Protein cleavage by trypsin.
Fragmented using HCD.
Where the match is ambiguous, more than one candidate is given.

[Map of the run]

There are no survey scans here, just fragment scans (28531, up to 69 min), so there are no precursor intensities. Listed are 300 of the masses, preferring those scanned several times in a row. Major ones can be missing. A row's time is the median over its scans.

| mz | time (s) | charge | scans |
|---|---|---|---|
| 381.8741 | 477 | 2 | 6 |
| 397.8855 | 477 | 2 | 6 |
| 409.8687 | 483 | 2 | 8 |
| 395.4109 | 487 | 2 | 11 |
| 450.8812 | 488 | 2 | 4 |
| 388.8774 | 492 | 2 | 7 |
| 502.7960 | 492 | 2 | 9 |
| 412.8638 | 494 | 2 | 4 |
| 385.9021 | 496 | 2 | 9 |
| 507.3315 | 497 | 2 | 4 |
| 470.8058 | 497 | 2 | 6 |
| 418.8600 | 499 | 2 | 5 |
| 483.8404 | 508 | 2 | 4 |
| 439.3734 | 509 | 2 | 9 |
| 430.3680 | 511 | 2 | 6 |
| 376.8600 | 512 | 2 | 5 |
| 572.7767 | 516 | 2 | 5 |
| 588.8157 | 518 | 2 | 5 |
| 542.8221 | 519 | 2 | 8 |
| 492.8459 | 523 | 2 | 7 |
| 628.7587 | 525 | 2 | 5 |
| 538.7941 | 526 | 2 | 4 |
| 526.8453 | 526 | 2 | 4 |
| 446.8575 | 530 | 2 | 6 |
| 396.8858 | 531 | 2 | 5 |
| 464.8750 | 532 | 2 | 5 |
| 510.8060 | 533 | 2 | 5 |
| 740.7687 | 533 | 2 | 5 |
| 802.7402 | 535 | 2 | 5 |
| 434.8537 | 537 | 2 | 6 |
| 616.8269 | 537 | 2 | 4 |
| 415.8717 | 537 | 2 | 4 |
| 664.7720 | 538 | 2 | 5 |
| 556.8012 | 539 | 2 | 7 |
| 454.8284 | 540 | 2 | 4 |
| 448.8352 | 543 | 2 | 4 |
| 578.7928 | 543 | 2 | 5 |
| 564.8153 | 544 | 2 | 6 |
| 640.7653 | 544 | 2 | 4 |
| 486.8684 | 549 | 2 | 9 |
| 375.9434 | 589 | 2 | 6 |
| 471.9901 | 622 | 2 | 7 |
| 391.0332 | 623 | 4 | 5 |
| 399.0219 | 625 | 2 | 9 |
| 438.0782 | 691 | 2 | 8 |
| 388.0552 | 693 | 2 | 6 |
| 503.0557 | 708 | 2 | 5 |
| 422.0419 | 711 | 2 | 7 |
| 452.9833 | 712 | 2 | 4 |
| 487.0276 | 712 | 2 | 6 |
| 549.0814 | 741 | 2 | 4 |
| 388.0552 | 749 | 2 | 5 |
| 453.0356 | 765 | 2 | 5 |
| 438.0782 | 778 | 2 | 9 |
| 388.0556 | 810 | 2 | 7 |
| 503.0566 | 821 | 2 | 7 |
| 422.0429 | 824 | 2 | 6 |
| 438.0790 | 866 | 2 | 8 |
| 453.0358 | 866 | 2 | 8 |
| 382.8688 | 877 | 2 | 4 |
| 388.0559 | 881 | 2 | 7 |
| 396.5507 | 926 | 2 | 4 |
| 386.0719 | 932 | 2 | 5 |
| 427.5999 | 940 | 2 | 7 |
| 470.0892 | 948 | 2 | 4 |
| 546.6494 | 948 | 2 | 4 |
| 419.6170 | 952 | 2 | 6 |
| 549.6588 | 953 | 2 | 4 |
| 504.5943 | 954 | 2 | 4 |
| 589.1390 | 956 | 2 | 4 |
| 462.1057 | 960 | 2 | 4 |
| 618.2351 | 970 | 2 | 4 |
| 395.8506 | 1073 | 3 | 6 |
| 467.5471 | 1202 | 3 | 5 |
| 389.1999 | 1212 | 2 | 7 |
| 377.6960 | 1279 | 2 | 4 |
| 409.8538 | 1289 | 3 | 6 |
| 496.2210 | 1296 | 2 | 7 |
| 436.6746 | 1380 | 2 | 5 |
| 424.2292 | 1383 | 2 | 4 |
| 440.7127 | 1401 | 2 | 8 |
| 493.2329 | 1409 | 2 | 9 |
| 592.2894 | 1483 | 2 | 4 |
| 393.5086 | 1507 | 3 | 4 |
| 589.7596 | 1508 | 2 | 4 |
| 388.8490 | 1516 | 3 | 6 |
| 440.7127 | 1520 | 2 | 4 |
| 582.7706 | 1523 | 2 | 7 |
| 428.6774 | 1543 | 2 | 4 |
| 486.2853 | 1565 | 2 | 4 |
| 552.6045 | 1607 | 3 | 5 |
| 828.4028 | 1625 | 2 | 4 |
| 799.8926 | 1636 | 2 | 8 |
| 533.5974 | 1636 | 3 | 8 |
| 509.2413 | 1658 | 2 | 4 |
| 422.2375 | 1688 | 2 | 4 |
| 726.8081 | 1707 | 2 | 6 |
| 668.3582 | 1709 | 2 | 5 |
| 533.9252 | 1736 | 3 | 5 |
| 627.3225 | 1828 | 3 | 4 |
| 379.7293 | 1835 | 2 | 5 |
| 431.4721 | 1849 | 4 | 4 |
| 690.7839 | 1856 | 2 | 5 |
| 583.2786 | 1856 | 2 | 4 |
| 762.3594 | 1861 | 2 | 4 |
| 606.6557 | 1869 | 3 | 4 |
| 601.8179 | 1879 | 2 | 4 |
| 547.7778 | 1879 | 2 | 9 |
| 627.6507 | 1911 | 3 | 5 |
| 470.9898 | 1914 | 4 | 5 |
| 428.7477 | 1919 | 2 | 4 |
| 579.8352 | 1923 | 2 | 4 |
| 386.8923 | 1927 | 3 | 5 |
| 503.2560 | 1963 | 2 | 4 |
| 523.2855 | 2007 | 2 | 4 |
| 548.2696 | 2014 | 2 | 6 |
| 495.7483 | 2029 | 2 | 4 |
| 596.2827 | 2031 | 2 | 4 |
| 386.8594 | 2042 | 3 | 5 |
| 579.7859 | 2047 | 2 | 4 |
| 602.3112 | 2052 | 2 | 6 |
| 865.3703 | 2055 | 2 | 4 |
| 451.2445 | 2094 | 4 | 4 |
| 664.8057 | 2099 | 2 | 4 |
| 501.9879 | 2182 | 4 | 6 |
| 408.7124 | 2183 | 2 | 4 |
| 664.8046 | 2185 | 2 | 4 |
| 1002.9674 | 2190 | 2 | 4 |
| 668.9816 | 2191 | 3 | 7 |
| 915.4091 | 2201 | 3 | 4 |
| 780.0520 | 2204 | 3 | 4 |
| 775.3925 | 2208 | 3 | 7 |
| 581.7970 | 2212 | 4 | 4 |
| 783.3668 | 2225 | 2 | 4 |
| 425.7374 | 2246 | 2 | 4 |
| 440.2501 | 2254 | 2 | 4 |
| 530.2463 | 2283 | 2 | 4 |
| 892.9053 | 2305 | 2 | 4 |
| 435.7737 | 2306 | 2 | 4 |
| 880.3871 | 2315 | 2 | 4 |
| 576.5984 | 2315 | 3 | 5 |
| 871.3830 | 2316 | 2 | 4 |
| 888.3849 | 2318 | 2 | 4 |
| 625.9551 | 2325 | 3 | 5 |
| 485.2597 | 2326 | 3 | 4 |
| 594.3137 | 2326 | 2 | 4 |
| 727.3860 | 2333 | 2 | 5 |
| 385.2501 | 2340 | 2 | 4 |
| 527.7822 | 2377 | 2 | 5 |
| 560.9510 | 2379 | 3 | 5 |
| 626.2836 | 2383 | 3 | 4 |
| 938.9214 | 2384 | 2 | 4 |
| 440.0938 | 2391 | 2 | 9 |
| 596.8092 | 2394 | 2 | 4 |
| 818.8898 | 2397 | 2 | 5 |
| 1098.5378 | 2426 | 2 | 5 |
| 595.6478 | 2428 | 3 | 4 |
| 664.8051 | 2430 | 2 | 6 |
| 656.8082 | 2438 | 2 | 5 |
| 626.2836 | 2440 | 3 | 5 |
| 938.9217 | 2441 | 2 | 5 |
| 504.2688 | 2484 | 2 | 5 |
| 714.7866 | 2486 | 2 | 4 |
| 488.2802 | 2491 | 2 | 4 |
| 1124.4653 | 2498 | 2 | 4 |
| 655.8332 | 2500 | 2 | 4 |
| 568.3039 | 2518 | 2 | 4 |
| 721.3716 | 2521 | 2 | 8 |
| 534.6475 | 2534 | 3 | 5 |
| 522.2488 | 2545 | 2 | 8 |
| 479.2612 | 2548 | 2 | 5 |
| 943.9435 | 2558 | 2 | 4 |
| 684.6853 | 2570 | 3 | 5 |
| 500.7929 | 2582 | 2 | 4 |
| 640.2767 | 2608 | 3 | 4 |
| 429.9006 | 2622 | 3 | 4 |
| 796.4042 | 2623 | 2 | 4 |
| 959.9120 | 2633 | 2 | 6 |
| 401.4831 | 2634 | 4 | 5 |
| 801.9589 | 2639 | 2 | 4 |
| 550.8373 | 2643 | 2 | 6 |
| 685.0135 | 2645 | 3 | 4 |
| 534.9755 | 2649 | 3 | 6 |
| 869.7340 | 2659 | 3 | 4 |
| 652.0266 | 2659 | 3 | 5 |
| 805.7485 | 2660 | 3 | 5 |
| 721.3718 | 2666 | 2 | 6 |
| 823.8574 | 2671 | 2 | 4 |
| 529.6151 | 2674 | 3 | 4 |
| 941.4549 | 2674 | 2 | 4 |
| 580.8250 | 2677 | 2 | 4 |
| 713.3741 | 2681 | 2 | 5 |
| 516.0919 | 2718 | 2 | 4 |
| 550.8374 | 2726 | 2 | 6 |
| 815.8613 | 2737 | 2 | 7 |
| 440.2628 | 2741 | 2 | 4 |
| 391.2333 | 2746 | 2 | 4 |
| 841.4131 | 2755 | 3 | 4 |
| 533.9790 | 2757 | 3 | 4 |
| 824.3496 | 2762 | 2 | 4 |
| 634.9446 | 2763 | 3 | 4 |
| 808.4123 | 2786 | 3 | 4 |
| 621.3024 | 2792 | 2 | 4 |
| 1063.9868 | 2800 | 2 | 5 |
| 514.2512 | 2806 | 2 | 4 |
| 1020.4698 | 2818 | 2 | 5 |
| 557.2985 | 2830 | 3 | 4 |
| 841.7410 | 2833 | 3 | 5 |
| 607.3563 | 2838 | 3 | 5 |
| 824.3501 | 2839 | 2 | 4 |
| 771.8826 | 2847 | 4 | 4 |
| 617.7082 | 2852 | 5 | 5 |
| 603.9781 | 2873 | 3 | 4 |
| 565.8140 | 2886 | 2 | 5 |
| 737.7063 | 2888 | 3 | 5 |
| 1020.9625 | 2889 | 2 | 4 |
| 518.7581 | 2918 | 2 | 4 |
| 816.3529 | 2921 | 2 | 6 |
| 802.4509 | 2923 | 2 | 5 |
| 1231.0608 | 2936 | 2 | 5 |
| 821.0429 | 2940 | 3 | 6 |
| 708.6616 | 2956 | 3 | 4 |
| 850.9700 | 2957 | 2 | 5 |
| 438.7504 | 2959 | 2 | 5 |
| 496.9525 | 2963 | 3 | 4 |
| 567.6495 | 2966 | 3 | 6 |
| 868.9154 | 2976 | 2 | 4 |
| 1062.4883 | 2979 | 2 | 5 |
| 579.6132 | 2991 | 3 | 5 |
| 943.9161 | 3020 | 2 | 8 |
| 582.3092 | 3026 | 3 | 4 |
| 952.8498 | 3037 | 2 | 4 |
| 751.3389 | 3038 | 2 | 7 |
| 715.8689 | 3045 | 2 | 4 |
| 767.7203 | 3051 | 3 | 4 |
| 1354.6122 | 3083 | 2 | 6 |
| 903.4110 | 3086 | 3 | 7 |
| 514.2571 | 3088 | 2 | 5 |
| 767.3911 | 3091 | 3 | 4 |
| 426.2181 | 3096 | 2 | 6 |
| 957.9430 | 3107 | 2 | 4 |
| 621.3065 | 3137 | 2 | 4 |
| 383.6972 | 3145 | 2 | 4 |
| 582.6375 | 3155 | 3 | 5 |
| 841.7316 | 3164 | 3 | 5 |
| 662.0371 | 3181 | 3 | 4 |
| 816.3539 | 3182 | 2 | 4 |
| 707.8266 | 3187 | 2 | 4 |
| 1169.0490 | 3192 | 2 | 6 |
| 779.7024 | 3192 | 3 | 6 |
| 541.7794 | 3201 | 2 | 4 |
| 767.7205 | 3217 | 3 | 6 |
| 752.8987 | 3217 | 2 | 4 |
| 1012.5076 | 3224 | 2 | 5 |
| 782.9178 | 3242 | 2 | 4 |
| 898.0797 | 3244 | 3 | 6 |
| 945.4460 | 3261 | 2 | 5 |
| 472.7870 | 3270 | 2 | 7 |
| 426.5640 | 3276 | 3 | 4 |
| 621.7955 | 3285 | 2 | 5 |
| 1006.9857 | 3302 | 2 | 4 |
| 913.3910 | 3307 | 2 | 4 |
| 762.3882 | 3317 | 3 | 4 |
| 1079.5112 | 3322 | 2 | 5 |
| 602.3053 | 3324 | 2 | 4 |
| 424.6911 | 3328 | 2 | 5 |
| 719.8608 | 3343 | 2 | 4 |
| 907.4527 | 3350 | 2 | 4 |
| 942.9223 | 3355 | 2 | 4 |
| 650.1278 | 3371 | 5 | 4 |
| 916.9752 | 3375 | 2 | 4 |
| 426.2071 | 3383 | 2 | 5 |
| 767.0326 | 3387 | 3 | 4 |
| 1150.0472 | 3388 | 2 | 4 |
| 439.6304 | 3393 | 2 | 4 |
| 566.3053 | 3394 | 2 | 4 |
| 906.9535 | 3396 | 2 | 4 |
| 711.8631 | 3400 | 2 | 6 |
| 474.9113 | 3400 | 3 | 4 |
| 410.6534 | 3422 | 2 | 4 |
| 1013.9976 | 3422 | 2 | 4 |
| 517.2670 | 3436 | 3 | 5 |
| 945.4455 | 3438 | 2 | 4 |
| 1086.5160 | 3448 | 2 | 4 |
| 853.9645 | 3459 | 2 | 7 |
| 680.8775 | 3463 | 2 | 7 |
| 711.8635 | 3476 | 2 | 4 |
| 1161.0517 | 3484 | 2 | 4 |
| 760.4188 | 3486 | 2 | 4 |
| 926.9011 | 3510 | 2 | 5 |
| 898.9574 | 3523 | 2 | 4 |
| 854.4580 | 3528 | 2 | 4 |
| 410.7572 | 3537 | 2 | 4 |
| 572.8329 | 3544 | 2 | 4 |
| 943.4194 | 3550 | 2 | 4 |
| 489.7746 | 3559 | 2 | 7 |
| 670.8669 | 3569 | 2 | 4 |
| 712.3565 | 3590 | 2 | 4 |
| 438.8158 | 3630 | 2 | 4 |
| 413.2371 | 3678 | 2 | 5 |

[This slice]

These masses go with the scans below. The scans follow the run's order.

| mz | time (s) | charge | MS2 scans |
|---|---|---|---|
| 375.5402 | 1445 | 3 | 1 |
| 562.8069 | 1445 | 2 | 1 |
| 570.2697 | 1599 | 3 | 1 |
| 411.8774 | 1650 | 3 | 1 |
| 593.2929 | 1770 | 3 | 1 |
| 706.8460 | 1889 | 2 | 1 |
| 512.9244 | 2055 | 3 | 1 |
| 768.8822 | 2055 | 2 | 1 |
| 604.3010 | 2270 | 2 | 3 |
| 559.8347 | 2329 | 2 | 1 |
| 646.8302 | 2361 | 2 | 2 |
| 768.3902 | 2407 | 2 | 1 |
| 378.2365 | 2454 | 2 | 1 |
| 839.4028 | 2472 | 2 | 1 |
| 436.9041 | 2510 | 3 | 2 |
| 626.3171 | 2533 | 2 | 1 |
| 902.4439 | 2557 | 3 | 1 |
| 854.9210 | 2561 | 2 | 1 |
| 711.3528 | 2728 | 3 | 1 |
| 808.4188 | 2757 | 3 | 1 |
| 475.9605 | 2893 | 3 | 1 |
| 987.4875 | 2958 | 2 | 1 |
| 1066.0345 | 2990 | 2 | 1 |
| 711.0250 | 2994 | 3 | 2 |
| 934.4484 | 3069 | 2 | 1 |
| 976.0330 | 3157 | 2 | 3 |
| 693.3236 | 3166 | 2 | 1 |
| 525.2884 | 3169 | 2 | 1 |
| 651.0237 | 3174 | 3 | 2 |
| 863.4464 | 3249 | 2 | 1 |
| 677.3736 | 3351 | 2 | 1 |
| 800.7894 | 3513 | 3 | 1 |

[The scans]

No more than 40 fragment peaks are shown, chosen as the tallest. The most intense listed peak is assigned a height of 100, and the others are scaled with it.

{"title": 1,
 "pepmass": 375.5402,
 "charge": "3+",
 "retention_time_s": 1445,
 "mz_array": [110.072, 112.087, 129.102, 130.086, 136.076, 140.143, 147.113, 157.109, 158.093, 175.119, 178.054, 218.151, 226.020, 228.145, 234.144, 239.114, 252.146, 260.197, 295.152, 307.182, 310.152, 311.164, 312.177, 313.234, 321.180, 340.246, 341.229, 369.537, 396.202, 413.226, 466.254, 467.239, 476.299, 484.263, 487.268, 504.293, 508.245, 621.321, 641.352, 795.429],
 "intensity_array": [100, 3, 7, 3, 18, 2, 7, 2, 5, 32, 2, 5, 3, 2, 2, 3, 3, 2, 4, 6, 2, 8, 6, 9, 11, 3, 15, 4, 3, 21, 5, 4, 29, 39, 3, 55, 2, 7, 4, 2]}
Candidate sequences: {"RAIYHATHR": "99%"}
Peaks accounted for:
- Imm-H, 110.072
- b(4), 504.293
- y(4), 484.263
- y(1), 175.119
- a(4), 476.299
- y(3), 413.226
- Imm-Y, 136.076
- b(3), 341.229
- b(5)++, 321.180
- a(3), 313.234
- y(5)++, 311.164
- y(5), 621.321
- y(2), 312.177
- y(1)-NH3, 158.093
- y(4)-H2O, 466.254
- parent-H2O+++, 369.537
- y(4)-NH3, 467.239
- b(5), 641.352
- y(2)-NH3, 295.152
- Imm-R-NH3, 112.087
- b(4)-NH3, 487.268
- int TH, 239.114
- y(3)-NH3, 396.202
- b(7)-H2O, 795.429
- y(1)-H2O, 157.109
- int HAT, 310.152
- b(2), 228.145

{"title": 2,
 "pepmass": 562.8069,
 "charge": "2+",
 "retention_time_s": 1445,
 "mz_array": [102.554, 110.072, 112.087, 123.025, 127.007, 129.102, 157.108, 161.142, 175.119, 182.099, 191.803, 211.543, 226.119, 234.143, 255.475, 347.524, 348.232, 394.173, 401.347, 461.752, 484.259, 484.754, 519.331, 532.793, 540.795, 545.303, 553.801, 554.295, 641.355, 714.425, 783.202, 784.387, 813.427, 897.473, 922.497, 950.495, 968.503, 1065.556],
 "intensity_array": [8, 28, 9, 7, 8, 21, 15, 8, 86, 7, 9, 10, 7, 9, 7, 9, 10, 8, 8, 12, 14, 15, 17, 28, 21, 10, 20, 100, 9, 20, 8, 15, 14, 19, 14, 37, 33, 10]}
Same neutral mass as scan 1, in a different charge state and at about the same time. The peaks in common include that scan's b(5), y(1) and y(4).
Candidate sequences: {"RAIYHATHR": "99%"}
Peaks accounted for:
- parent-NH3++, 554.295
- y(1), 175.119
- b(8), 950.495
- y(8), 968.503
- Imm-H, 110.072
- parent-H2O++, 553.801
- y(7), 897.473
- y(8)++, 484.754
- y(1)-H2O, 157.108
- y(6), 784.387
- y(4), 484.259
- a(8), 922.497
- b(7), 813.427
- Imm-R-NH3, 112.087
- b(5), 641.355

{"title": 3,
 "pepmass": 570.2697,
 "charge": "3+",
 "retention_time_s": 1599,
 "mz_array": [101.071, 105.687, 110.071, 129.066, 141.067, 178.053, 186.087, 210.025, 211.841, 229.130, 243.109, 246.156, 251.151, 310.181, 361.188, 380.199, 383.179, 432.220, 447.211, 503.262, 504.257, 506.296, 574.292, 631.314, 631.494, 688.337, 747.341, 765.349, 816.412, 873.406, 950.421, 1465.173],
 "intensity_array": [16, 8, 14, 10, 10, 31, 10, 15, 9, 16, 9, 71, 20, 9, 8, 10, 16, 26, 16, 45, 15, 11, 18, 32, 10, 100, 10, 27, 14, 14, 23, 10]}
Candidate sequences: {"IHEAQEGAGGAGGAAADAR": "99%"}
Peaks accounted for:
- y(8), 688.337
- y(2), 246.156
- y(5), 503.262
- y(7), 631.314
- b(7), 765.349
- y(4), 432.220
- b(10), 950.421
- b(2), 251.151
- y(6), 574.292
- y(2)-NH3, 229.130
- b(7)++, 383.179
- Imm-Q, 101.071
- b(9)++, 447.211
- y(11), 873.406
- Imm-H, 110.071
- y(10), 816.412
- int GA, 129.066
- int GAG, 186.087
- b(3), 380.199
- b(7)-H2O, 747.341
- int GAGG, 243.109
- y(3), 361.188

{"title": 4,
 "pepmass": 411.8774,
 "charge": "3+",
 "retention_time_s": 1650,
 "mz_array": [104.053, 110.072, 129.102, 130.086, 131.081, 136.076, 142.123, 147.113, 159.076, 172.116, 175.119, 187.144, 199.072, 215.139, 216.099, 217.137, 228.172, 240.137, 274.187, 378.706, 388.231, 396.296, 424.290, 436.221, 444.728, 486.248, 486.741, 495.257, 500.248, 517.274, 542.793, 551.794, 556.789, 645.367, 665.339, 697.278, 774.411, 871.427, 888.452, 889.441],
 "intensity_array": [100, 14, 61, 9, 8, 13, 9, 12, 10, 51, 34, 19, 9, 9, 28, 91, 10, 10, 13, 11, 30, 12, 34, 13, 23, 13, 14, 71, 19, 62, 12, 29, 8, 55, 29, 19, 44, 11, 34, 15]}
Candidate sequences: {"MLTNEKENVR": "90%"}
Peaks accounted for:
- Imm-M, 104.053
- a(2), 217.137
- y(8)++, 495.257
- y(4), 517.274
- y(5), 645.367
- y(6), 774.411
- y(1), 175.119
- y(7), 888.452
- y(3), 388.231
- y(9)++, 551.794
- int TN, 216.099
- y(7)++, 444.728
- y(4)-NH3, 500.248
- int LT-CO, 187.144
- y(8)-NH3++, 486.741
- y(7)-NH3++, 436.221
- y(2), 274.187
- y(8)-H2O++, 486.248
- y(9)-H2O++, 542.793
- y(6)-H2O++, 378.706
- y(7)-NH3, 871.427
- int LT, 215.139

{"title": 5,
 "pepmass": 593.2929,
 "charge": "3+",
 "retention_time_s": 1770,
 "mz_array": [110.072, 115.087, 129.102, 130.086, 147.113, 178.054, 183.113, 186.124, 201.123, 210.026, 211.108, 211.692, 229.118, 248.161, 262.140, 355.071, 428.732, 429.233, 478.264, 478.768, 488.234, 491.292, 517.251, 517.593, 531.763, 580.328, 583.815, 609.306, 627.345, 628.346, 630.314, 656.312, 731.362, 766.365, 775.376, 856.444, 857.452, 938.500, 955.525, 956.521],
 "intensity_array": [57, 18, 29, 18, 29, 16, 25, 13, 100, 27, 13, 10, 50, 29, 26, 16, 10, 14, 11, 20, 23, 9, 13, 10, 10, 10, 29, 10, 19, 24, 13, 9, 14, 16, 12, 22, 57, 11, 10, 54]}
Candidate sequences: {"ARHTGLLC(cam)HTAAPEDK as its M+1 isotope": "80%"}
Peaks accounted for:
- Imm-H, 110.072
- y(1), 147.113
- y(1)-H2O, 129.102
- y(2), 262.140
- y(4), 488.234
- y(1)-NH3, 130.086
- y(14)-H2O++, 766.365
- y(7), 731.362
- y(14)+++, 517.251
- y(6), 630.314
- y(14)++, 775.376
- y(12)++, 656.312

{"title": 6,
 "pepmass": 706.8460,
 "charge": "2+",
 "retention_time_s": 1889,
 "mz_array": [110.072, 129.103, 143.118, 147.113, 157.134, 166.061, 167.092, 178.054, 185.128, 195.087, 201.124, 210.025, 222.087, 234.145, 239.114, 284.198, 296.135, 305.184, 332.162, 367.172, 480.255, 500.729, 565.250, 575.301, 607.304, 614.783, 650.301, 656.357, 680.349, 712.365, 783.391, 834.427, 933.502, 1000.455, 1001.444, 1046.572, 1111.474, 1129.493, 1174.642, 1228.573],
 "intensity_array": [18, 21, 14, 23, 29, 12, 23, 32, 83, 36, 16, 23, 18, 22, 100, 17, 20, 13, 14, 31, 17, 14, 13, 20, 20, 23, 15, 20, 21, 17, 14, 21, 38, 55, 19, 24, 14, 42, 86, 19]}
Candidate sequences: {"IAVEGC(cam)AHGELEK": "99%"}
Peaks accounted for:
- b(2), 185.128
- y(9), 1000.455
- y(10), 1129.493
- a(2), 157.134
- y(11)++, 614.783
- y(1), 147.113
- y(1)-H2O, 129.103
- y(5), 575.301
- y(11), 1228.573
- Imm-H, 110.072
- y(6), 712.365
- b(3), 284.198
- y(12)++, 650.301
- y(10)-H2O, 1111.474
- y(7), 783.391
- y(9)++, 500.729
- y(10)++, 565.250
Probable co-eluting peptide: THGAIVNISSQASK/2 at m/z 706.88, with y(2) 234.145, b(2) 239.114, b(3) 296.135, y(3) 305.184, b(4) 367.172, b(5) 480.255, y(6) 607.304, y(8) 834.427, y(9) 933.502, y(12) 1174.642

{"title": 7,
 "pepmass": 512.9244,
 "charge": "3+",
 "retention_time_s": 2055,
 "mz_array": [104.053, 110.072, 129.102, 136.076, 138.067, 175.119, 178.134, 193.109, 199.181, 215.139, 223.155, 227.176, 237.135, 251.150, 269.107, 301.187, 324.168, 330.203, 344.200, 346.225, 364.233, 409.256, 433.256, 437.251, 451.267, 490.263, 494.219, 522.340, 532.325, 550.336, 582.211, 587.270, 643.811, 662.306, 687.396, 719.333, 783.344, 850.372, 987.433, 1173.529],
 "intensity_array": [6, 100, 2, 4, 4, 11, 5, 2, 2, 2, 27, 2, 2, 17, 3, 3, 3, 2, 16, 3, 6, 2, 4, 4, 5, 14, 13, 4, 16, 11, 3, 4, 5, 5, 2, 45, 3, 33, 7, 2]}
Candidate sequences: {"HIISVHMGGDSVER": "99%"}
Peaks accounted for:
- Imm-H, 110.072
- y(7), 719.333
- y(8), 850.372
- a(2), 223.155
- b(2), 251.150
- b(5)-H2O, 532.325
- b(6)++, 344.200
- y(4), 490.263
- y(9)++, 494.219
- y(1), 175.119
- b(5), 550.336
- y(9), 987.433
- b(3), 364.233
- Imm-M, 104.053
- y(6), 662.306
- y(12)++, 643.811
- b(4), 451.267
- int ISVH, 437.251
- a(5), 522.340
- b(4)-H2O, 433.256
- y(11)++, 587.270
- int HM, 269.107
- b(3)-H2O, 346.225
- int SVH, 324.168
- y(11), 1173.529
- int VH, 237.135
- int II-CO, 199.181
- int II, 227.176
- b(6), 687.396

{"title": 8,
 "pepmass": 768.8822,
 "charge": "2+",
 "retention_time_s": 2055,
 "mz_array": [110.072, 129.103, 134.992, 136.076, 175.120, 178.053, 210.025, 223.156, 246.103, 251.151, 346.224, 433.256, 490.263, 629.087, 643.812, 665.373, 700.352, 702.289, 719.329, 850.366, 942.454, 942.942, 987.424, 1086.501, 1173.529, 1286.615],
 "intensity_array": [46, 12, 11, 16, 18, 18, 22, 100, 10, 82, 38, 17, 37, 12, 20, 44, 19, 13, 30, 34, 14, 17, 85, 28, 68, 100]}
Same neutral mass as scan 7, in a different charge state and at about the same time. Shared peaks include that scan's b(2), y(1), y(4), y(7), y(8), y(9), y(11) and y(12)++.
Candidate sequences: {"HIISVHMGGDSVER": "99%"}
Peaks accounted for:
- a(2), 223.156
- y(12), 1286.615
- y(9), 987.424
- b(2), 251.151
- y(11), 1173.529
- Imm-H, 110.072
- b(3)-H2O, 346.224
- y(4), 490.263
- y(8), 850.366
- y(7), 719.329
- y(10), 1086.501
- y(12)++, 643.812
- y(13)++, 700.352
- y(1), 175.120
- b(4)-H2O, 433.256

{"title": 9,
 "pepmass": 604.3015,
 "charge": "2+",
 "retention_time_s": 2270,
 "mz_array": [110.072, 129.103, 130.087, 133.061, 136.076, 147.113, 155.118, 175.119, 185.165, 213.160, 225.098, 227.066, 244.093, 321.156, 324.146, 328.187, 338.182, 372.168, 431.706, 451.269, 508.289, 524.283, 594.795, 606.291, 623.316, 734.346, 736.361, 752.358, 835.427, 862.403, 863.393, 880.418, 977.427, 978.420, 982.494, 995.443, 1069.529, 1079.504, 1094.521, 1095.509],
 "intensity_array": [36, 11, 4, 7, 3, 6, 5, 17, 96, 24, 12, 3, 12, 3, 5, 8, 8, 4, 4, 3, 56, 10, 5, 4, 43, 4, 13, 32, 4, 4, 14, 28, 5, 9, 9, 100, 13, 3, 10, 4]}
Candidate sequences: {"LVDQEN(deam)GLYR": "99%"}
Peaks accounted for:
- y(8), 995.443
- a(2), 185.165
- y(4), 508.289
- y(5), 623.316
- y(6), 752.358
- y(7), 880.418
- b(2), 213.160
- y(1), 175.119
- y(7)-NH3, 863.393
- int DQ, 244.093
- y(9), 1094.521
- y(8)-NH3, 978.420
- b(3), 328.187
- y(2), 338.182
- y(8)-H2O, 977.427
- y(5)-NH3, 606.291
- y(7)-H2O++, 431.706
- y(6)-H2O, 734.346
- y(7)-H2O, 862.403
- Imm-Y, 136.076
- y(2)-NH3, 321.156
- y(3), 451.269

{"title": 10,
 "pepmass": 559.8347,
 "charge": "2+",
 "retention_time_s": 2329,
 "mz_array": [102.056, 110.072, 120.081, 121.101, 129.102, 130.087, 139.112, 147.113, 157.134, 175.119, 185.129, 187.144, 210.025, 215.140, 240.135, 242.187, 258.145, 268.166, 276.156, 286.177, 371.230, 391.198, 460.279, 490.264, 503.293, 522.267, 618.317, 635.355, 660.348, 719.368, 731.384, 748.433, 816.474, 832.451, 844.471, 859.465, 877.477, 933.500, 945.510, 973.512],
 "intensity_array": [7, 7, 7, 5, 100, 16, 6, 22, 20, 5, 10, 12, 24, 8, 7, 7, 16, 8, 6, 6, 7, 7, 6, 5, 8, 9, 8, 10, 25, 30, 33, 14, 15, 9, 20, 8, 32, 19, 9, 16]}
Candidate sequences: {"LKELLNNFK": "95%"}
Peaks accounted for:
- y(1)-H2O, 129.102
- y(7), 877.477
- y(1), 147.113
- y(1)-NH3, 130.087
- y(6), 748.433
- y(5), 635.355
- y(4), 522.267
- y(7)-H2O, 859.465
- y(8)++, 503.293
- y(5)-NH3, 618.317
- b(2), 242.187
- b(3), 371.230
- Imm-F, 120.081
- y(3)-NH3, 391.198
- Imm-E, 102.056
Probable co-eluting peptide: ALTITQVSER/2 at m/z 559.31, with y(1) 175.119, b(2) 185.129, b(3) 286.177, y(4) 490.264, y(6) 719.368, y(7) 832.451, y(8) 933.500

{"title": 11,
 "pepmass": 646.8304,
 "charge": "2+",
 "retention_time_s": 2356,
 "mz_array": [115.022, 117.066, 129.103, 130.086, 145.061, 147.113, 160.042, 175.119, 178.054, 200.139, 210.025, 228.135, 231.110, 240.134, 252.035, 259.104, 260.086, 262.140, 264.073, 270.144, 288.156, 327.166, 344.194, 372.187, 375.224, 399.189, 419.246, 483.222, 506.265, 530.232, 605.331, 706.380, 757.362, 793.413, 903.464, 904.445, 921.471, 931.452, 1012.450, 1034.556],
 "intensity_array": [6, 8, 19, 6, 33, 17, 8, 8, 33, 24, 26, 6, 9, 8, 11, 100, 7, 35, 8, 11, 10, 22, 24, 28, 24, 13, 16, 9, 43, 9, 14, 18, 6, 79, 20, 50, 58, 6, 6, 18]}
Candidate sequences: {"SGNIQSTVMLDK": "99%"}
Peaks accounted for:
- b(3), 259.104
- y(7), 793.413
- y(8), 921.471
- y(8)-NH3, 904.445
- y(4), 506.265
- y(2), 262.140
- b(2), 145.061
- b(4), 372.187
- int NI-CO, 200.139
- a(4), 344.194
- y(3), 375.224
- y(8)-H2O, 903.464
- y(1)-H2O, 129.103
- y(9), 1034.556
- y(6), 706.380
- y(1), 147.113
- y(5), 605.331
- int STV-H2O, 270.144
- int STV, 288.156
- b(5)-NH3, 483.222
- a(3), 231.110
- a(2), 117.066
- y(1)-NH3, 130.086
- int NI, 228.135

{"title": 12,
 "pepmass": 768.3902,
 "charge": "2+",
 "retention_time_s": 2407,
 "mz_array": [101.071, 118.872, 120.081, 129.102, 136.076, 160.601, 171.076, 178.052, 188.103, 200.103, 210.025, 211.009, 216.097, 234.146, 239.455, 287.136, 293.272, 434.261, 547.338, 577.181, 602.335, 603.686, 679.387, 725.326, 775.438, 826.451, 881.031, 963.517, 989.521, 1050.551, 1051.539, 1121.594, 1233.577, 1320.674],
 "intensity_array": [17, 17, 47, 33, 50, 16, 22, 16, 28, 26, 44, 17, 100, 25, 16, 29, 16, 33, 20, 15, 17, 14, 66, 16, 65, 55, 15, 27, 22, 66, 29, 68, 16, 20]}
Candidate sequences: {"NTAQASSTPMISISK": "99%"}
Peaks accounted for:
- b(2), 216.097
- y(11), 1121.594
- y(10), 1050.551
- y(7), 775.438
- y(4), 434.261
- y(1)-H2O, 129.102
- b(3), 287.136
- a(2), 188.103
- y(9), 963.517
- int AQ, 200.103
- y(2), 234.146
- y(13), 1320.674
- y(5), 547.338
- Imm-Q, 101.071

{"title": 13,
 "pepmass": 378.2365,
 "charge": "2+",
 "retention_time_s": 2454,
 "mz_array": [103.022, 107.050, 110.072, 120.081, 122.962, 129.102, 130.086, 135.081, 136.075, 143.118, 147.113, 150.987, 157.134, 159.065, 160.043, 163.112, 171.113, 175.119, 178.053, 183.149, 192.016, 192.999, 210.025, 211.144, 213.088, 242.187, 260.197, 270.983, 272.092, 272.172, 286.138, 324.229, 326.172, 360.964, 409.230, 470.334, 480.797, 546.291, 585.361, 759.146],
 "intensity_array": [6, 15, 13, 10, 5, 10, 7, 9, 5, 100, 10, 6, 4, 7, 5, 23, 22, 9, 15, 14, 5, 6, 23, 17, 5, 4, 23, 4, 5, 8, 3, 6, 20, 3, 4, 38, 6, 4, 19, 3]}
Candidate sequences: {"GLDPIIK": "45%"}
Peaks accounted for:
- a(2), 143.118
- y(4), 470.334
- y(2), 260.197
- b(2), 171.113
- int LDP, 326.172
- y(5), 585.361
- int PI, 211.144
- int PI-CO, 183.149
- y(1)-H2O, 129.102
- y(1), 147.113
- y(1)-NH3, 130.086
- int PII, 324.229
- int DP, 213.088
- y(2)-H2O, 242.187
- b(3), 286.138

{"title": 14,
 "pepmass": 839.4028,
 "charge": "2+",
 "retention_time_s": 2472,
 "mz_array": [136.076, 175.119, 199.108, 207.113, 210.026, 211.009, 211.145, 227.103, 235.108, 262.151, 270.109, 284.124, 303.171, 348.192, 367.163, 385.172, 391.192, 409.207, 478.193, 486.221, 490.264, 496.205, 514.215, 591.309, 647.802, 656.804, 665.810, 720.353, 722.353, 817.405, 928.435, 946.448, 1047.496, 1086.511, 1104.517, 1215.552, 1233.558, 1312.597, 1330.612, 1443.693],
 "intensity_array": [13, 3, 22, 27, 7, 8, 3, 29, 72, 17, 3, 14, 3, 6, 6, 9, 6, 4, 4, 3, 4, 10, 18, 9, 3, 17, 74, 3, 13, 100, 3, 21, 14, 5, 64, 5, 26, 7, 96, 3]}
Candidate sequences: {"YALPEGTEPETVESR": "99%"}
Peaks accounted for:
- y(7), 817.405
- y(12), 1330.612
- y(12)++, 665.810
- b(2), 235.108
- y(10), 1104.517
- int PE, 227.103
- a(2), 207.113
- y(11), 1233.558
- int PE-CO, 199.108
- y(8), 946.448
- int PEGTE, 514.215
- y(12)-H2O++, 656.804
- y(2), 262.151
- int PEG, 284.124
- y(9), 1047.496
- Imm-Y, 136.076
- y(13)++, 722.353
- y(5), 591.309
- int PEGT, 385.172
- y(12)-H2O, 1312.597
- y(3), 391.192
- b(3), 348.192
- y(11)-H2O, 1215.552
- y(10)-H2O, 1086.511
- y(7)++, 409.207
- y(4), 490.264
- y(1), 175.119
- y(8)-H2O, 928.435
- y(6), 720.353
- int LP, 211.145
- y(13), 1443.693

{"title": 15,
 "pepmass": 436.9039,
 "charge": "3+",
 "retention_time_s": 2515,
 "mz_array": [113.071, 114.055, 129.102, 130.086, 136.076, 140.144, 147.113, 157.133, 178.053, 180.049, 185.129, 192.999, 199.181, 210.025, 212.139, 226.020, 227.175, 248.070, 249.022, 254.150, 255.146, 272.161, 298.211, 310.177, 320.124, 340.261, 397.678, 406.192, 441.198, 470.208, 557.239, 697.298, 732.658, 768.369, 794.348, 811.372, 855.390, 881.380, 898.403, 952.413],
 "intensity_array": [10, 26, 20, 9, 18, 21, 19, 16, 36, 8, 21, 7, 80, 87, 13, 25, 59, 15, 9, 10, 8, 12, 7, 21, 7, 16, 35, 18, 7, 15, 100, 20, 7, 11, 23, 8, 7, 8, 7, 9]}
Candidate sequences: {"LLLASPR(cit)SC(cam)YK": "90%"}
Peaks accounted for:
- y(4), 557.239
- a(2), 199.181
- b(2), 227.175
- y(6)-NH3++, 397.678
- y(6)-NH3, 794.348
- int LA, 185.129
- y(2), 310.177
- y(1)-H2O, 129.102
- y(5)-NH3, 697.298
- y(1), 147.113
- y(6)++, 406.192
- Imm-Y, 136.076
- int LA-CO, 157.133
- b(3), 340.261
- int SC(cam), 248.070
- y(3), 470.208
- int LAS, 272.161
- int LAS-H2O, 254.150
- y(1)-NH3, 130.086
- y(8)-NH3, 952.413
- y(7)-NH3, 881.380
- y(6), 811.372
- int PR(cit), 255.146
- y(7)-NH3++, 441.198
- int LLA, 298.211
- y(7), 898.403

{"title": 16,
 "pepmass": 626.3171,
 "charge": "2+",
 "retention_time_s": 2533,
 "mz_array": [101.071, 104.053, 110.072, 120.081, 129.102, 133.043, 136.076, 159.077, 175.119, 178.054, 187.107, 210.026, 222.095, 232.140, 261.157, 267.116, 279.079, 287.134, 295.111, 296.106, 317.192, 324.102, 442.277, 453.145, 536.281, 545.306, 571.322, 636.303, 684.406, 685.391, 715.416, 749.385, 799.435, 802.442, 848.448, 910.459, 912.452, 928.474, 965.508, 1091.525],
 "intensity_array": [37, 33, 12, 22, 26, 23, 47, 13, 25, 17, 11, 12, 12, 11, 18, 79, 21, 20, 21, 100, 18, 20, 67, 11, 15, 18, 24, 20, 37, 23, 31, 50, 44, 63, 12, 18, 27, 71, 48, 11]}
Candidate sequences: {"TGQYSGILDAAR": "99%"}
Peaks accounted for:
- y(8), 802.442
- y(9), 965.508
- Imm-Y, 136.076
- Imm-Q, 101.071
- y(7), 715.416
- y(1), 175.119
- b(3), 287.134
- y(3), 317.192
- y(5), 545.306
- b(2), 159.077

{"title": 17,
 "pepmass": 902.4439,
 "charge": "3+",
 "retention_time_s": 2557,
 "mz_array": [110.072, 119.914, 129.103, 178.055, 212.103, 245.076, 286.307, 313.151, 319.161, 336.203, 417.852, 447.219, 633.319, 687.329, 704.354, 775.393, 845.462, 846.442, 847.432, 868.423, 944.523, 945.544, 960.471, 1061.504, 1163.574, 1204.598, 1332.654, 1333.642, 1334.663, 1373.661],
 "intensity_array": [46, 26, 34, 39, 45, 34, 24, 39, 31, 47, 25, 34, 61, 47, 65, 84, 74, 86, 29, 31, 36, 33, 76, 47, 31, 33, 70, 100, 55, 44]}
Candidate sequences: {"VVHPPMLAVGSDEPNTTNAAASVQGDK": "90%"}
Peaks accounted for:
- y(9), 846.442
- y(8), 775.393
- y(10), 960.471
- b(8), 845.462
- b(13), 1332.654
- y(7), 704.354
- y(6), 633.319
- b(3), 336.203
- y(11), 1061.504
- y(14)++, 687.329
- Imm-H, 110.072
- int PN, 212.103
- y(14), 1373.661
- int PNT, 313.151
- b(9), 944.523
- int DE, 245.076
- y(1)-H2O, 129.103
- y(4), 447.219
- y(3), 319.161

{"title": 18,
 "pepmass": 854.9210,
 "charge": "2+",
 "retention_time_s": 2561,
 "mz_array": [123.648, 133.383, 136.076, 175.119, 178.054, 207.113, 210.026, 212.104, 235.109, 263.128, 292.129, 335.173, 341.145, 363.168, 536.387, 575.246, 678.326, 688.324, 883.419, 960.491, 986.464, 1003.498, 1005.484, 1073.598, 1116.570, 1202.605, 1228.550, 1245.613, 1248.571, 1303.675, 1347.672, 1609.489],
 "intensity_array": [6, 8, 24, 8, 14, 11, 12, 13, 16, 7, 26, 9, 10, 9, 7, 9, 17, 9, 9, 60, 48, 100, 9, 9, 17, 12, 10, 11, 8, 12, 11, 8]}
Candidate sequences: {"YAGATELPAR(cit)TELC(cam)R": "90%"}
Peaks accounted for:
- y(8), 1003.498
- y(8)-NH3, 986.464
- b(3), 292.129
- Imm-Y, 136.076
- y(5), 678.326
- y(9), 1116.570
- b(2), 235.109
- a(2), 207.113
- y(10), 1245.613
- b(7)-H2O, 688.324
- b(4), 363.168
- b(6)-H2O, 575.246
- a(4), 335.173
- y(1), 175.119

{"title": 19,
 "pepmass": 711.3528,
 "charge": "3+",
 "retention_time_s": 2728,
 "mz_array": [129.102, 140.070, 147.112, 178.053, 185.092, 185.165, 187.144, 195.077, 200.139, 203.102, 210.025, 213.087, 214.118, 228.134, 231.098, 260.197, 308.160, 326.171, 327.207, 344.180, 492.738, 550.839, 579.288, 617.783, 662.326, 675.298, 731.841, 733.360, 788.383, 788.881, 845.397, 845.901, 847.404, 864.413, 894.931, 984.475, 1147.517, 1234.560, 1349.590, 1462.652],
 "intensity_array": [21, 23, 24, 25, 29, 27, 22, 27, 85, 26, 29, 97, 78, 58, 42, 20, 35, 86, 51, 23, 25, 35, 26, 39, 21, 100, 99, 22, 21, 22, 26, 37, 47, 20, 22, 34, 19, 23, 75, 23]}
Candidate sequences: {"ETIVNIIN(deam)SYHNAC(cam)QNLK": "99%"}
Peaks accounted for:
- y(11)++, 675.298
- y(12)++, 731.841
- b(2)-H2O, 213.087
- b(3)-H2O, 326.171
- int NI-CO, 200.139
- int VN, 214.118
- y(11), 1349.590
- int NI, 228.134
- y(7), 847.404
- b(2), 231.098
- y(10)++, 617.783
- y(14)++ isotope, 845.901
- y(8), 984.475
- a(2), 203.102
- y(14)++, 845.397
- y(8)++, 492.738
- y(1), 147.112
- y(12), 1462.652
- b(3), 344.180
- y(10), 1234.560
- y(13)++ isotope, 788.881
- y(6), 733.360
- y(15)++, 894.931
- y(13)++, 788.383
- y(5), 662.326
- y(1)-H2O, 129.102
- y(2), 260.197
- y(9), 1147.517

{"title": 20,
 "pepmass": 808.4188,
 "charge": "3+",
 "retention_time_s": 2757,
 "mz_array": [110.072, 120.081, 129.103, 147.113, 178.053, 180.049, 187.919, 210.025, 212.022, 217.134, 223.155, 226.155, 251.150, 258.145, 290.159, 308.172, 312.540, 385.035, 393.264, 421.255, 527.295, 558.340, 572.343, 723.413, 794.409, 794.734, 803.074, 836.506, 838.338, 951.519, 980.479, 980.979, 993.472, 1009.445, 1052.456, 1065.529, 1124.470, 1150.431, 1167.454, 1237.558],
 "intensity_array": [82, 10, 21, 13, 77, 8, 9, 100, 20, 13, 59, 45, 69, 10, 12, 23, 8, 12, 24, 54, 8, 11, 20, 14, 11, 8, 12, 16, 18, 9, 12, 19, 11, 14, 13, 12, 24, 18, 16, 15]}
Candidate sequences: no confident match

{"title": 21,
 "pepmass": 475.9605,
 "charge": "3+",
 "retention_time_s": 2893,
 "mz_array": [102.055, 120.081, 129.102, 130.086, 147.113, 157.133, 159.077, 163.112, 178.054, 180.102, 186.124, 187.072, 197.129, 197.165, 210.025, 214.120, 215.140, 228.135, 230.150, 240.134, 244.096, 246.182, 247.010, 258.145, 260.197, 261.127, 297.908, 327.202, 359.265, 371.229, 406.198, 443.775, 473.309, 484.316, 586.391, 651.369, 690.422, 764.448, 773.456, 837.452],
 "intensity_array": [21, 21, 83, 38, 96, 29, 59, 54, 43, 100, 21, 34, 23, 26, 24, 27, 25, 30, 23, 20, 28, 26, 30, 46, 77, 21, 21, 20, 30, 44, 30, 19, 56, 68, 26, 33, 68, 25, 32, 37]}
Candidate sequences: {"KELILNEINVLK": "99%"}
Peaks accounted for:
- y(1), 147.113
- y(1)-H2O, 129.102
- y(2), 260.197
- b(4), 484.316
- y(4), 473.309
- b(2), 258.145
- b(3), 371.229
- y(1)-NH3, 130.086
- y(3), 359.265
- y(5), 586.391
- a(2), 230.150
- Imm-E, 102.055
- b(2)-H2O, 240.134
- int INV, 327.202

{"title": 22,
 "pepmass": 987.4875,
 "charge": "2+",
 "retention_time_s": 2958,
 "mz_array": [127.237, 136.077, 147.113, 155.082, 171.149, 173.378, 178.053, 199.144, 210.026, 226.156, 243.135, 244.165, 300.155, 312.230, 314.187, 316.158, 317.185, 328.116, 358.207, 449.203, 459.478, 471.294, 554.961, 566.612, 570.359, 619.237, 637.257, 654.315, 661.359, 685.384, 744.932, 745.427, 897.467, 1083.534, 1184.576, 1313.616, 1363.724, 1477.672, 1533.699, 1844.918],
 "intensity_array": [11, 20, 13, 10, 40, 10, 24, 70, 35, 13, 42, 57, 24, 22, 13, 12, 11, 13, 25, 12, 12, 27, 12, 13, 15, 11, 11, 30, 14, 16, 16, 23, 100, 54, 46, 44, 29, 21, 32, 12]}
Candidate sequences: {"VVIEGYETGEPDDVLNPK": "99%"}
Peaks accounted for:
- y(8), 897.467
- b(2), 199.144
- y(2), 244.165
- y(10), 1083.534
- y(11), 1184.576
- y(12), 1313.616
- int IE, 243.135
- a(2), 171.149
- y(14), 1533.699
- y(4), 471.294
- y(3), 358.207
- int IEG, 300.155
- b(3), 312.230
- Imm-Y, 136.077
- y(6), 685.384
- y(5), 570.359
- b(6), 661.359
- y(1), 147.113
- y(2)-H2O, 226.156

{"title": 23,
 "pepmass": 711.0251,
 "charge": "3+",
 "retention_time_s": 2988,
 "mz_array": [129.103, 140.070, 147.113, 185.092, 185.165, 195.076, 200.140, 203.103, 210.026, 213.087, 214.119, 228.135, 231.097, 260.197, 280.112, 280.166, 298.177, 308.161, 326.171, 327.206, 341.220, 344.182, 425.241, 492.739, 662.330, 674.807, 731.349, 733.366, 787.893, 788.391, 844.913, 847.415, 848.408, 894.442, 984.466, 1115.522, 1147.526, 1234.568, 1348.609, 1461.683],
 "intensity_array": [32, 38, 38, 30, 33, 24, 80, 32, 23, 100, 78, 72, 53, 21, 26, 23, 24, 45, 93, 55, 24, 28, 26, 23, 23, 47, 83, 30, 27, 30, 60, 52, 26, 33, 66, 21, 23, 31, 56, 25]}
Against scan 19, this peptide measures about 0.98 Da lighter. The peaks in common include scan 19's y(2), y(5), y(6), y(7), y(8), y(8)++, y(9) and y(10). Shifted by that mass, divided by the ion's charge: scan 19's y(11) to 1348.609, y(11)++ to 674.807, y(12) to 1461.683, y(12)++ to 731.349, y(13)++ to 787.893.
Candidate sequences: {"ETIVNIINSYHNAC(cam)QNLK": "99%"}
Peaks accounted for:
- b(2)-H2O, 213.087
- b(3)-H2O, 326.171
- y(12)++, 731.349
- int NI-CO, 200.140
- int VN, 214.119
- int NI, 228.135
- y(8), 984.466
- y(14)++, 844.913
- y(11), 1348.609
- int IVN, 327.206
- b(2), 231.097
- y(7), 847.415
- y(11)++, 674.807
- y(1), 147.113
- y(15)++, 894.442
- y(1)-H2O, 129.103
- a(2), 203.103
- y(10), 1234.568
- y(13)++ isotope, 788.391
- y(6), 733.366
- b(3), 344.182
- y(13)++, 787.893
- b(4)-H2O, 425.241
- y(12), 1461.683
- int NII, 341.220
- y(9), 1147.526
- y(5), 662.330
- y(8)++, 492.739
- y(2), 260.197

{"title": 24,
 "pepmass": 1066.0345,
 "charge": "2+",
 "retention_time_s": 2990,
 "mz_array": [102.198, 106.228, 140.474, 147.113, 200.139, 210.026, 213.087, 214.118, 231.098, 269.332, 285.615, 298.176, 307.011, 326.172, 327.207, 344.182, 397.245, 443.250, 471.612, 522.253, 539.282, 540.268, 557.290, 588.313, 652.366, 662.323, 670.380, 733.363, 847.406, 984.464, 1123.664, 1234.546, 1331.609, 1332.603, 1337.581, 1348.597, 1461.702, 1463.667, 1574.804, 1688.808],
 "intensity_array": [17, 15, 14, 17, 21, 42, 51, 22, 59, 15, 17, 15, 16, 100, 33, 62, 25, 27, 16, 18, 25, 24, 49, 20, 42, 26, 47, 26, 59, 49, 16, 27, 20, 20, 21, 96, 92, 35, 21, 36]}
Same neutral mass as scan 23, in a different charge state and at about the same time. The peaks in common include that scan's y(1), y(5), y(6), y(7), y(8), y(10), y(11) and y(12).
Candidate sequences: {"ETIVNIINSYHNAC(cam)QNLK": "99%"}
Peaks accounted for:
- b(3)-H2O, 326.172
- y(11), 1348.597
- y(12), 1461.702
- b(3), 344.182
- y(7), 847.406
- b(2), 231.098
- b(2)-H2O, 213.087
- b(5), 557.290
- y(8), 984.464
- b(6), 670.380
- b(6)-H2O, 652.366
- y(14), 1688.808
- b(4), 443.250
- y(10), 1234.546
- y(5), 662.323
- y(6), 733.363
- b(5)-H2O, 539.282
- b(5)-NH3, 540.268
- int VN, 214.118
- y(13), 1574.804
- y(1), 147.113

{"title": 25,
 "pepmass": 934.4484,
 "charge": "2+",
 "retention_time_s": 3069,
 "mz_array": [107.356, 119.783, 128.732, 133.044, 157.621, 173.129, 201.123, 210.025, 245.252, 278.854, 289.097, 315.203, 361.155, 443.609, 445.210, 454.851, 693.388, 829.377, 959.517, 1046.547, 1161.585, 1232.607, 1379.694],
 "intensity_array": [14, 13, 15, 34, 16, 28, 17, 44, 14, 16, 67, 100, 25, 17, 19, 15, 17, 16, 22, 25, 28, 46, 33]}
Candidate sequences: {"SLC(cam)QFADSPEFASIPAK": "99%"}
Peaks accounted for:
- y(3), 315.203
- int C(cam)Q, 289.097
- y(12), 1232.607
- Imm-C(cam), 133.044
- y(13), 1379.694
- a(2), 173.129
- y(11), 1161.585
- y(10), 1046.547
- b(3), 361.155
- y(9), 959.517
- int PEFA, 445.210
- b(2), 201.123

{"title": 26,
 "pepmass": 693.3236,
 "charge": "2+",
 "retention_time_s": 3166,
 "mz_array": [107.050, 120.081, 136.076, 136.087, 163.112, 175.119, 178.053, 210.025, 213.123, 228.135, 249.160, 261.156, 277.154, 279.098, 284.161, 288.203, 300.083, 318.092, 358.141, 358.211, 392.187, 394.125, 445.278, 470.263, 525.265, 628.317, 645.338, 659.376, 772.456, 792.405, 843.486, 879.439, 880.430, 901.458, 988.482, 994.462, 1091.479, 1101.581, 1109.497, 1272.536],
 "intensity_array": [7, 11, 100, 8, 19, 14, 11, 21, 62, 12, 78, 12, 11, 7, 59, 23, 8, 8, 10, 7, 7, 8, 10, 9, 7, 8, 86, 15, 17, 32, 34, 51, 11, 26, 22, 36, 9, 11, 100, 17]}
Candidate sequences: {"LYDDSFPMEIR": "99%"}
Peaks accounted for:
- Imm-Y, 136.076
- y(9), 1109.497
- y(5), 645.338
- a(2), 249.160
- y(7), 879.439
- y(8), 994.462
- y(6), 792.405
- y(2), 288.203
- y(10), 1272.536
- y(1), 175.119
- b(2), 277.154
- Imm-F, 120.081
- int PME, 358.141
- y(9)-H2O, 1091.479
- y(5)-NH3, 628.317
- int YDD, 394.125
- int DDS, 318.092
- int DDS-H2O, 300.083
- int YD, 279.098
- b(3), 392.187

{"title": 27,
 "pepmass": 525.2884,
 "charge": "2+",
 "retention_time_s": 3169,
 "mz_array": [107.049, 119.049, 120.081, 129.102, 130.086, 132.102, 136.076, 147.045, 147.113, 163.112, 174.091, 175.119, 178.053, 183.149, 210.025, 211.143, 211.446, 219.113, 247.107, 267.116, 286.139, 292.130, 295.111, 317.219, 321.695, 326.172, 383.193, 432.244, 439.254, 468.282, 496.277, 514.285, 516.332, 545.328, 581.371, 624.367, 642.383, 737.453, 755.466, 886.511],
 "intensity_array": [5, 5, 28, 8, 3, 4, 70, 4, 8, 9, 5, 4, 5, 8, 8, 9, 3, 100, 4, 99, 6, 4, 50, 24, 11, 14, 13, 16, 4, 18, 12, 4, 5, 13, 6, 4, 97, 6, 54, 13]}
Candidate sequences: {"YMLPLDGLK": "99%"}
Peaks accounted for:
- a(2), 267.116
- y(6), 642.383
- Imm-Y, 136.076
- y(7), 755.466
- b(2), 295.111
- y(3), 317.219
- y(4), 432.244
- int PLD, 326.172
- int PLDG, 383.193
- y(5), 545.328
- y(8), 886.511
- int PLDGL, 496.277
- y(6)++, 321.695
- int LP, 211.143
- int LP-CO, 183.149
- y(1)-H2O, 129.102
- y(1), 147.113
- y(7)-H2O, 737.453
- int LDG, 286.139
- y(6)-H2O, 624.367
- int LPLD, 439.254
- y(1)-NH3, 130.086

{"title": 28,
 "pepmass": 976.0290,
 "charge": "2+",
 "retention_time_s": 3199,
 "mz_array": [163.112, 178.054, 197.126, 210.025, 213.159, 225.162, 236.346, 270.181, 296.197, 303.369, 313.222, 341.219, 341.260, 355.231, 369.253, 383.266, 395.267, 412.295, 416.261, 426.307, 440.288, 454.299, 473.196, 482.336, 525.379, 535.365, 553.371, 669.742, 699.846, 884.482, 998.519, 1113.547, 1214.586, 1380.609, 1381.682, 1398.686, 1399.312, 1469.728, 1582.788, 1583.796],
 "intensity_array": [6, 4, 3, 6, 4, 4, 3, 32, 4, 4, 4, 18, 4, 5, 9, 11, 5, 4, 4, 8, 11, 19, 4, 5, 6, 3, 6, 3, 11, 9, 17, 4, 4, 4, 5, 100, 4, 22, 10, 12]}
Candidate sequences: {"VGLVLAPSTDNPELEAAVR": "99%"}
Peaks accounted for:
- y(13), 1398.686
- b(3), 270.181
- y(14), 1469.728
- y(9), 998.519
- y(15) isotope, 1583.796
- int GLVL, 383.266
- y(13)++, 699.846
- y(15), 1582.788
- y(8), 884.482
- b(4), 369.253
- b(6), 553.371
- b(5), 482.336
- y(13)-NH3, 1381.682
- y(11), 1214.586
- int LV, 213.159
- y(4), 416.261
- y(10), 1113.547
- b(6)-H2O, 535.365

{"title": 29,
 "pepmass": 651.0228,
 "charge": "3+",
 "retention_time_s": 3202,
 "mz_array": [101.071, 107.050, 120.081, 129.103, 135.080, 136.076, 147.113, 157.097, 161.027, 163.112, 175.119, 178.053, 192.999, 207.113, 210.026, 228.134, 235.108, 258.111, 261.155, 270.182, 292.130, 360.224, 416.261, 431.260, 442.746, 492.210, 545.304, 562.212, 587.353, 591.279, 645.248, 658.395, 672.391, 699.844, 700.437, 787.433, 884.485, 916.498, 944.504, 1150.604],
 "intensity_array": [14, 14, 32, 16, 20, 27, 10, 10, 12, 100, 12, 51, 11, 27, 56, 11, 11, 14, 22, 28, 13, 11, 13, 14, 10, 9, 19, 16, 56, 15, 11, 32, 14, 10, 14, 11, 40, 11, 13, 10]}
Same neutral mass as scan 28, in a different charge state and at about the same time. Recurring here: that scan's b(3), y(4), y(8) and y(13)++.
Candidate sequences: {"VGLVLAPSTDNPELEAAVR": "99%"}
Peaks accounted for:
- y(8), 884.485
- y(6), 658.395
- b(3), 270.182
- y(5), 545.304
- a(2), 129.103
- y(4), 416.261
- y(1), 175.119
- y(7), 787.433
- y(8)++, 442.746
- b(2), 157.097
- y(13)++, 699.844
Probable co-eluting peptide: AYGAEVPDSFDTLGVAVNK/3 at m/z 651.66, with y(1) 147.113, b(2) 235.108, y(2) 261.155, b(3) 292.130, y(3) 360.224, y(4) 431.260, b(5) 492.210, y(6) 587.353, b(6) 591.279, y(7) 700.437, y(11) 1150.604

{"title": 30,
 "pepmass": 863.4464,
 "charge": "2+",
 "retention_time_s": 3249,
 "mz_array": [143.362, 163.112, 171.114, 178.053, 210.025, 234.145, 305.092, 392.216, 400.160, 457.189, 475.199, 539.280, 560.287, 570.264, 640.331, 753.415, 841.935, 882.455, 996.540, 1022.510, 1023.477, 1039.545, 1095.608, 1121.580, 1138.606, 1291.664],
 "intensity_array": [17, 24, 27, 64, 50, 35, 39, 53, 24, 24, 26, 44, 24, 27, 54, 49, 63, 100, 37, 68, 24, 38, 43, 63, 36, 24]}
Candidate sequences: {"LGSC(cam)GLVRELTFGTSK as its M+1 isotope": "90%"}
Peaks accounted for:
- y(8), 882.455
- y(6), 640.331
- y(4), 392.216
- y(7), 753.415
- y(5), 539.280
- int GSC(cam), 305.092
- y(2), 234.145
- b(6)-H2O, 570.264
- b(2), 171.114
- b(5), 475.199
- b(5)-H2O, 457.189
- b(4)-H2O, 400.160

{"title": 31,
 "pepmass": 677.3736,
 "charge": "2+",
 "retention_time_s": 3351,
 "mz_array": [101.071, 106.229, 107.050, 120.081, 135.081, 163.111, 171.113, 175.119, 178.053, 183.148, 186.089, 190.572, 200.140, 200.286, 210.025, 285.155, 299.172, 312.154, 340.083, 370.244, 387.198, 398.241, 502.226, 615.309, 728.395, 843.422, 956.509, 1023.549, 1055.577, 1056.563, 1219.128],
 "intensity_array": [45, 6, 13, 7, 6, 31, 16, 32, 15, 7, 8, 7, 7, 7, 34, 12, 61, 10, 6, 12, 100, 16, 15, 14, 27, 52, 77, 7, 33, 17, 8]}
Candidate sequences: {"LGQVIDLIDPDR": "99%"}
Peaks accounted for:
- y(3), 387.198
- y(8), 956.509
- b(3), 299.172
- y(7), 843.422
- Imm-Q, 101.071
- y(9), 1055.577
- y(1), 175.119
- y(6), 728.395
- b(4), 398.241
- b(2), 171.113
- y(4), 502.226
- y(5), 615.309
- a(4), 370.244
- int GQV, 285.155
- int GQ, 186.089

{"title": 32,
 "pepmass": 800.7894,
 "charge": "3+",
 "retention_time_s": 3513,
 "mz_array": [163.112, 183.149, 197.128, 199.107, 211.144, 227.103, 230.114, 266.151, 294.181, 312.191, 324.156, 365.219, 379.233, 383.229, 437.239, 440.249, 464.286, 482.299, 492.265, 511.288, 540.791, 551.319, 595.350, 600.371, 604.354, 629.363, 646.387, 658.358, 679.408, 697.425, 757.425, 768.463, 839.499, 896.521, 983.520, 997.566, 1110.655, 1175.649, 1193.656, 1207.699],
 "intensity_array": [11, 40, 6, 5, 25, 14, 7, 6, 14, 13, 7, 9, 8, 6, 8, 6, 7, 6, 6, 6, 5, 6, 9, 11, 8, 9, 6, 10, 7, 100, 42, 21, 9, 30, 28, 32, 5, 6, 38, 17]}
Candidate sequences: {"VPVSVFQPEPLPLTGAAPPALTAK": "98%"}
Peaks accounted for:
- y(7), 697.425
- b(7), 757.425
- int PL-CO, 183.149
- b(11), 1193.656
- y(11), 997.566
- y(10), 896.521
- b(9), 983.520
- int PL, 211.144
- y(8), 768.463
- y(13), 1207.699
- int PLT-H2O, 294.181
- int PE, 227.103
- int PLT, 312.191
- y(6), 600.371
- int PVSVFQ, 658.358
- y(9), 839.499
- b(6), 629.363
- y(13)-H2O++, 595.350
- b(4)-H2O, 365.219
- int PEPL, 437.239
- int PPAL, 379.233
- y(13)++, 604.354
- int PEP, 324.156
- b(5)-H2O, 464.286
- y(7)-H2O, 679.408
- int TGA, 230.114
- int APP, 266.151
- int PLTGAA, 511.288
- b(5), 482.299
- b(11)-H2O, 1175.649
- b(2), 197.128
- y(10)-NH3++, 440.249
- b(4), 383.229
- int PPALTA, 551.319
- y(12), 1110.655
- int PE-CO, 199.107

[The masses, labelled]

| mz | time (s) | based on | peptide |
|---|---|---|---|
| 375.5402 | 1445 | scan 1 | RAIYHATHR |
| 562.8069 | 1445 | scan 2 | RAIYHATHR |
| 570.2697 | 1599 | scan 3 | IHEAQEGAGGAGGAAADAR |
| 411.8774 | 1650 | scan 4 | MLTNEKENVR |
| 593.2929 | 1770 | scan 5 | ARHTGLLC(cam)HTAAPEDK as its M+1 isotope (uncertain) |
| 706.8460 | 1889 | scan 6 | IAVEGC(cam)AHGELEK |
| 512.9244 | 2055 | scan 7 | HIISVHMGGDSVER |
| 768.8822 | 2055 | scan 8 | HIISVHMGGDSVER |
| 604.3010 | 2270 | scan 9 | LVDQEN(deam)GLYR |
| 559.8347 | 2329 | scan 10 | LKELLNNFK |
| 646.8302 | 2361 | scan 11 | SGNIQSTVMLDK |
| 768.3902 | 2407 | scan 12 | NTAQASSTPMISISK |
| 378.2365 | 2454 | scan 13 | GLDPIIK (only a guess) |
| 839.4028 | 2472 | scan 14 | YALPEGTEPETVESR |
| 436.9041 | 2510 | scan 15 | LLLASPR(cit)SC(cam)YK |
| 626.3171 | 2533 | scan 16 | TGQYSGILDAAR |
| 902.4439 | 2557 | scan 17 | VVHPPMLAVGSDEPNTTNAAASVQGDK |
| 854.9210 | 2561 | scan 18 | YAGATELPAR(cit)TELC(cam)R |
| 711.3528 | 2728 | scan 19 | ETIVNIIN(deam)SYHNAC(cam)QNLK |
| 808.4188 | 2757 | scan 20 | not assigned |
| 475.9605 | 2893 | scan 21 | KELILNEINVLK |
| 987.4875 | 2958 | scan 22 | VVIEGYETGEPDDVLNPK |
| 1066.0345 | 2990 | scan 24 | ETIVNIINSYHNAC(cam)QNLK |
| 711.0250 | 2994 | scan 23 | ETIVNIINSYHNAC(cam)QNLK |
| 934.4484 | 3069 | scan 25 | SLC(cam)QFADSPEFASIPAK |
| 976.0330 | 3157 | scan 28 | VGLVLAPSTDNPELEAAVR |
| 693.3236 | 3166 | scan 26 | LYDDSFPMEIR |
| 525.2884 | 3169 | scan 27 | YMLPLDGLK |
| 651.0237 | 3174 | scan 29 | VGLVLAPSTDNPELEAAVR |
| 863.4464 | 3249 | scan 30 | LGSC(cam)GLVRELTFGTSK as its M+1 isotope |
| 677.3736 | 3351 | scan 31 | LGQVIDLIDPDR |
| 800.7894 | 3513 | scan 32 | VPVSVFQPEPLPLTGAAPPALTAK |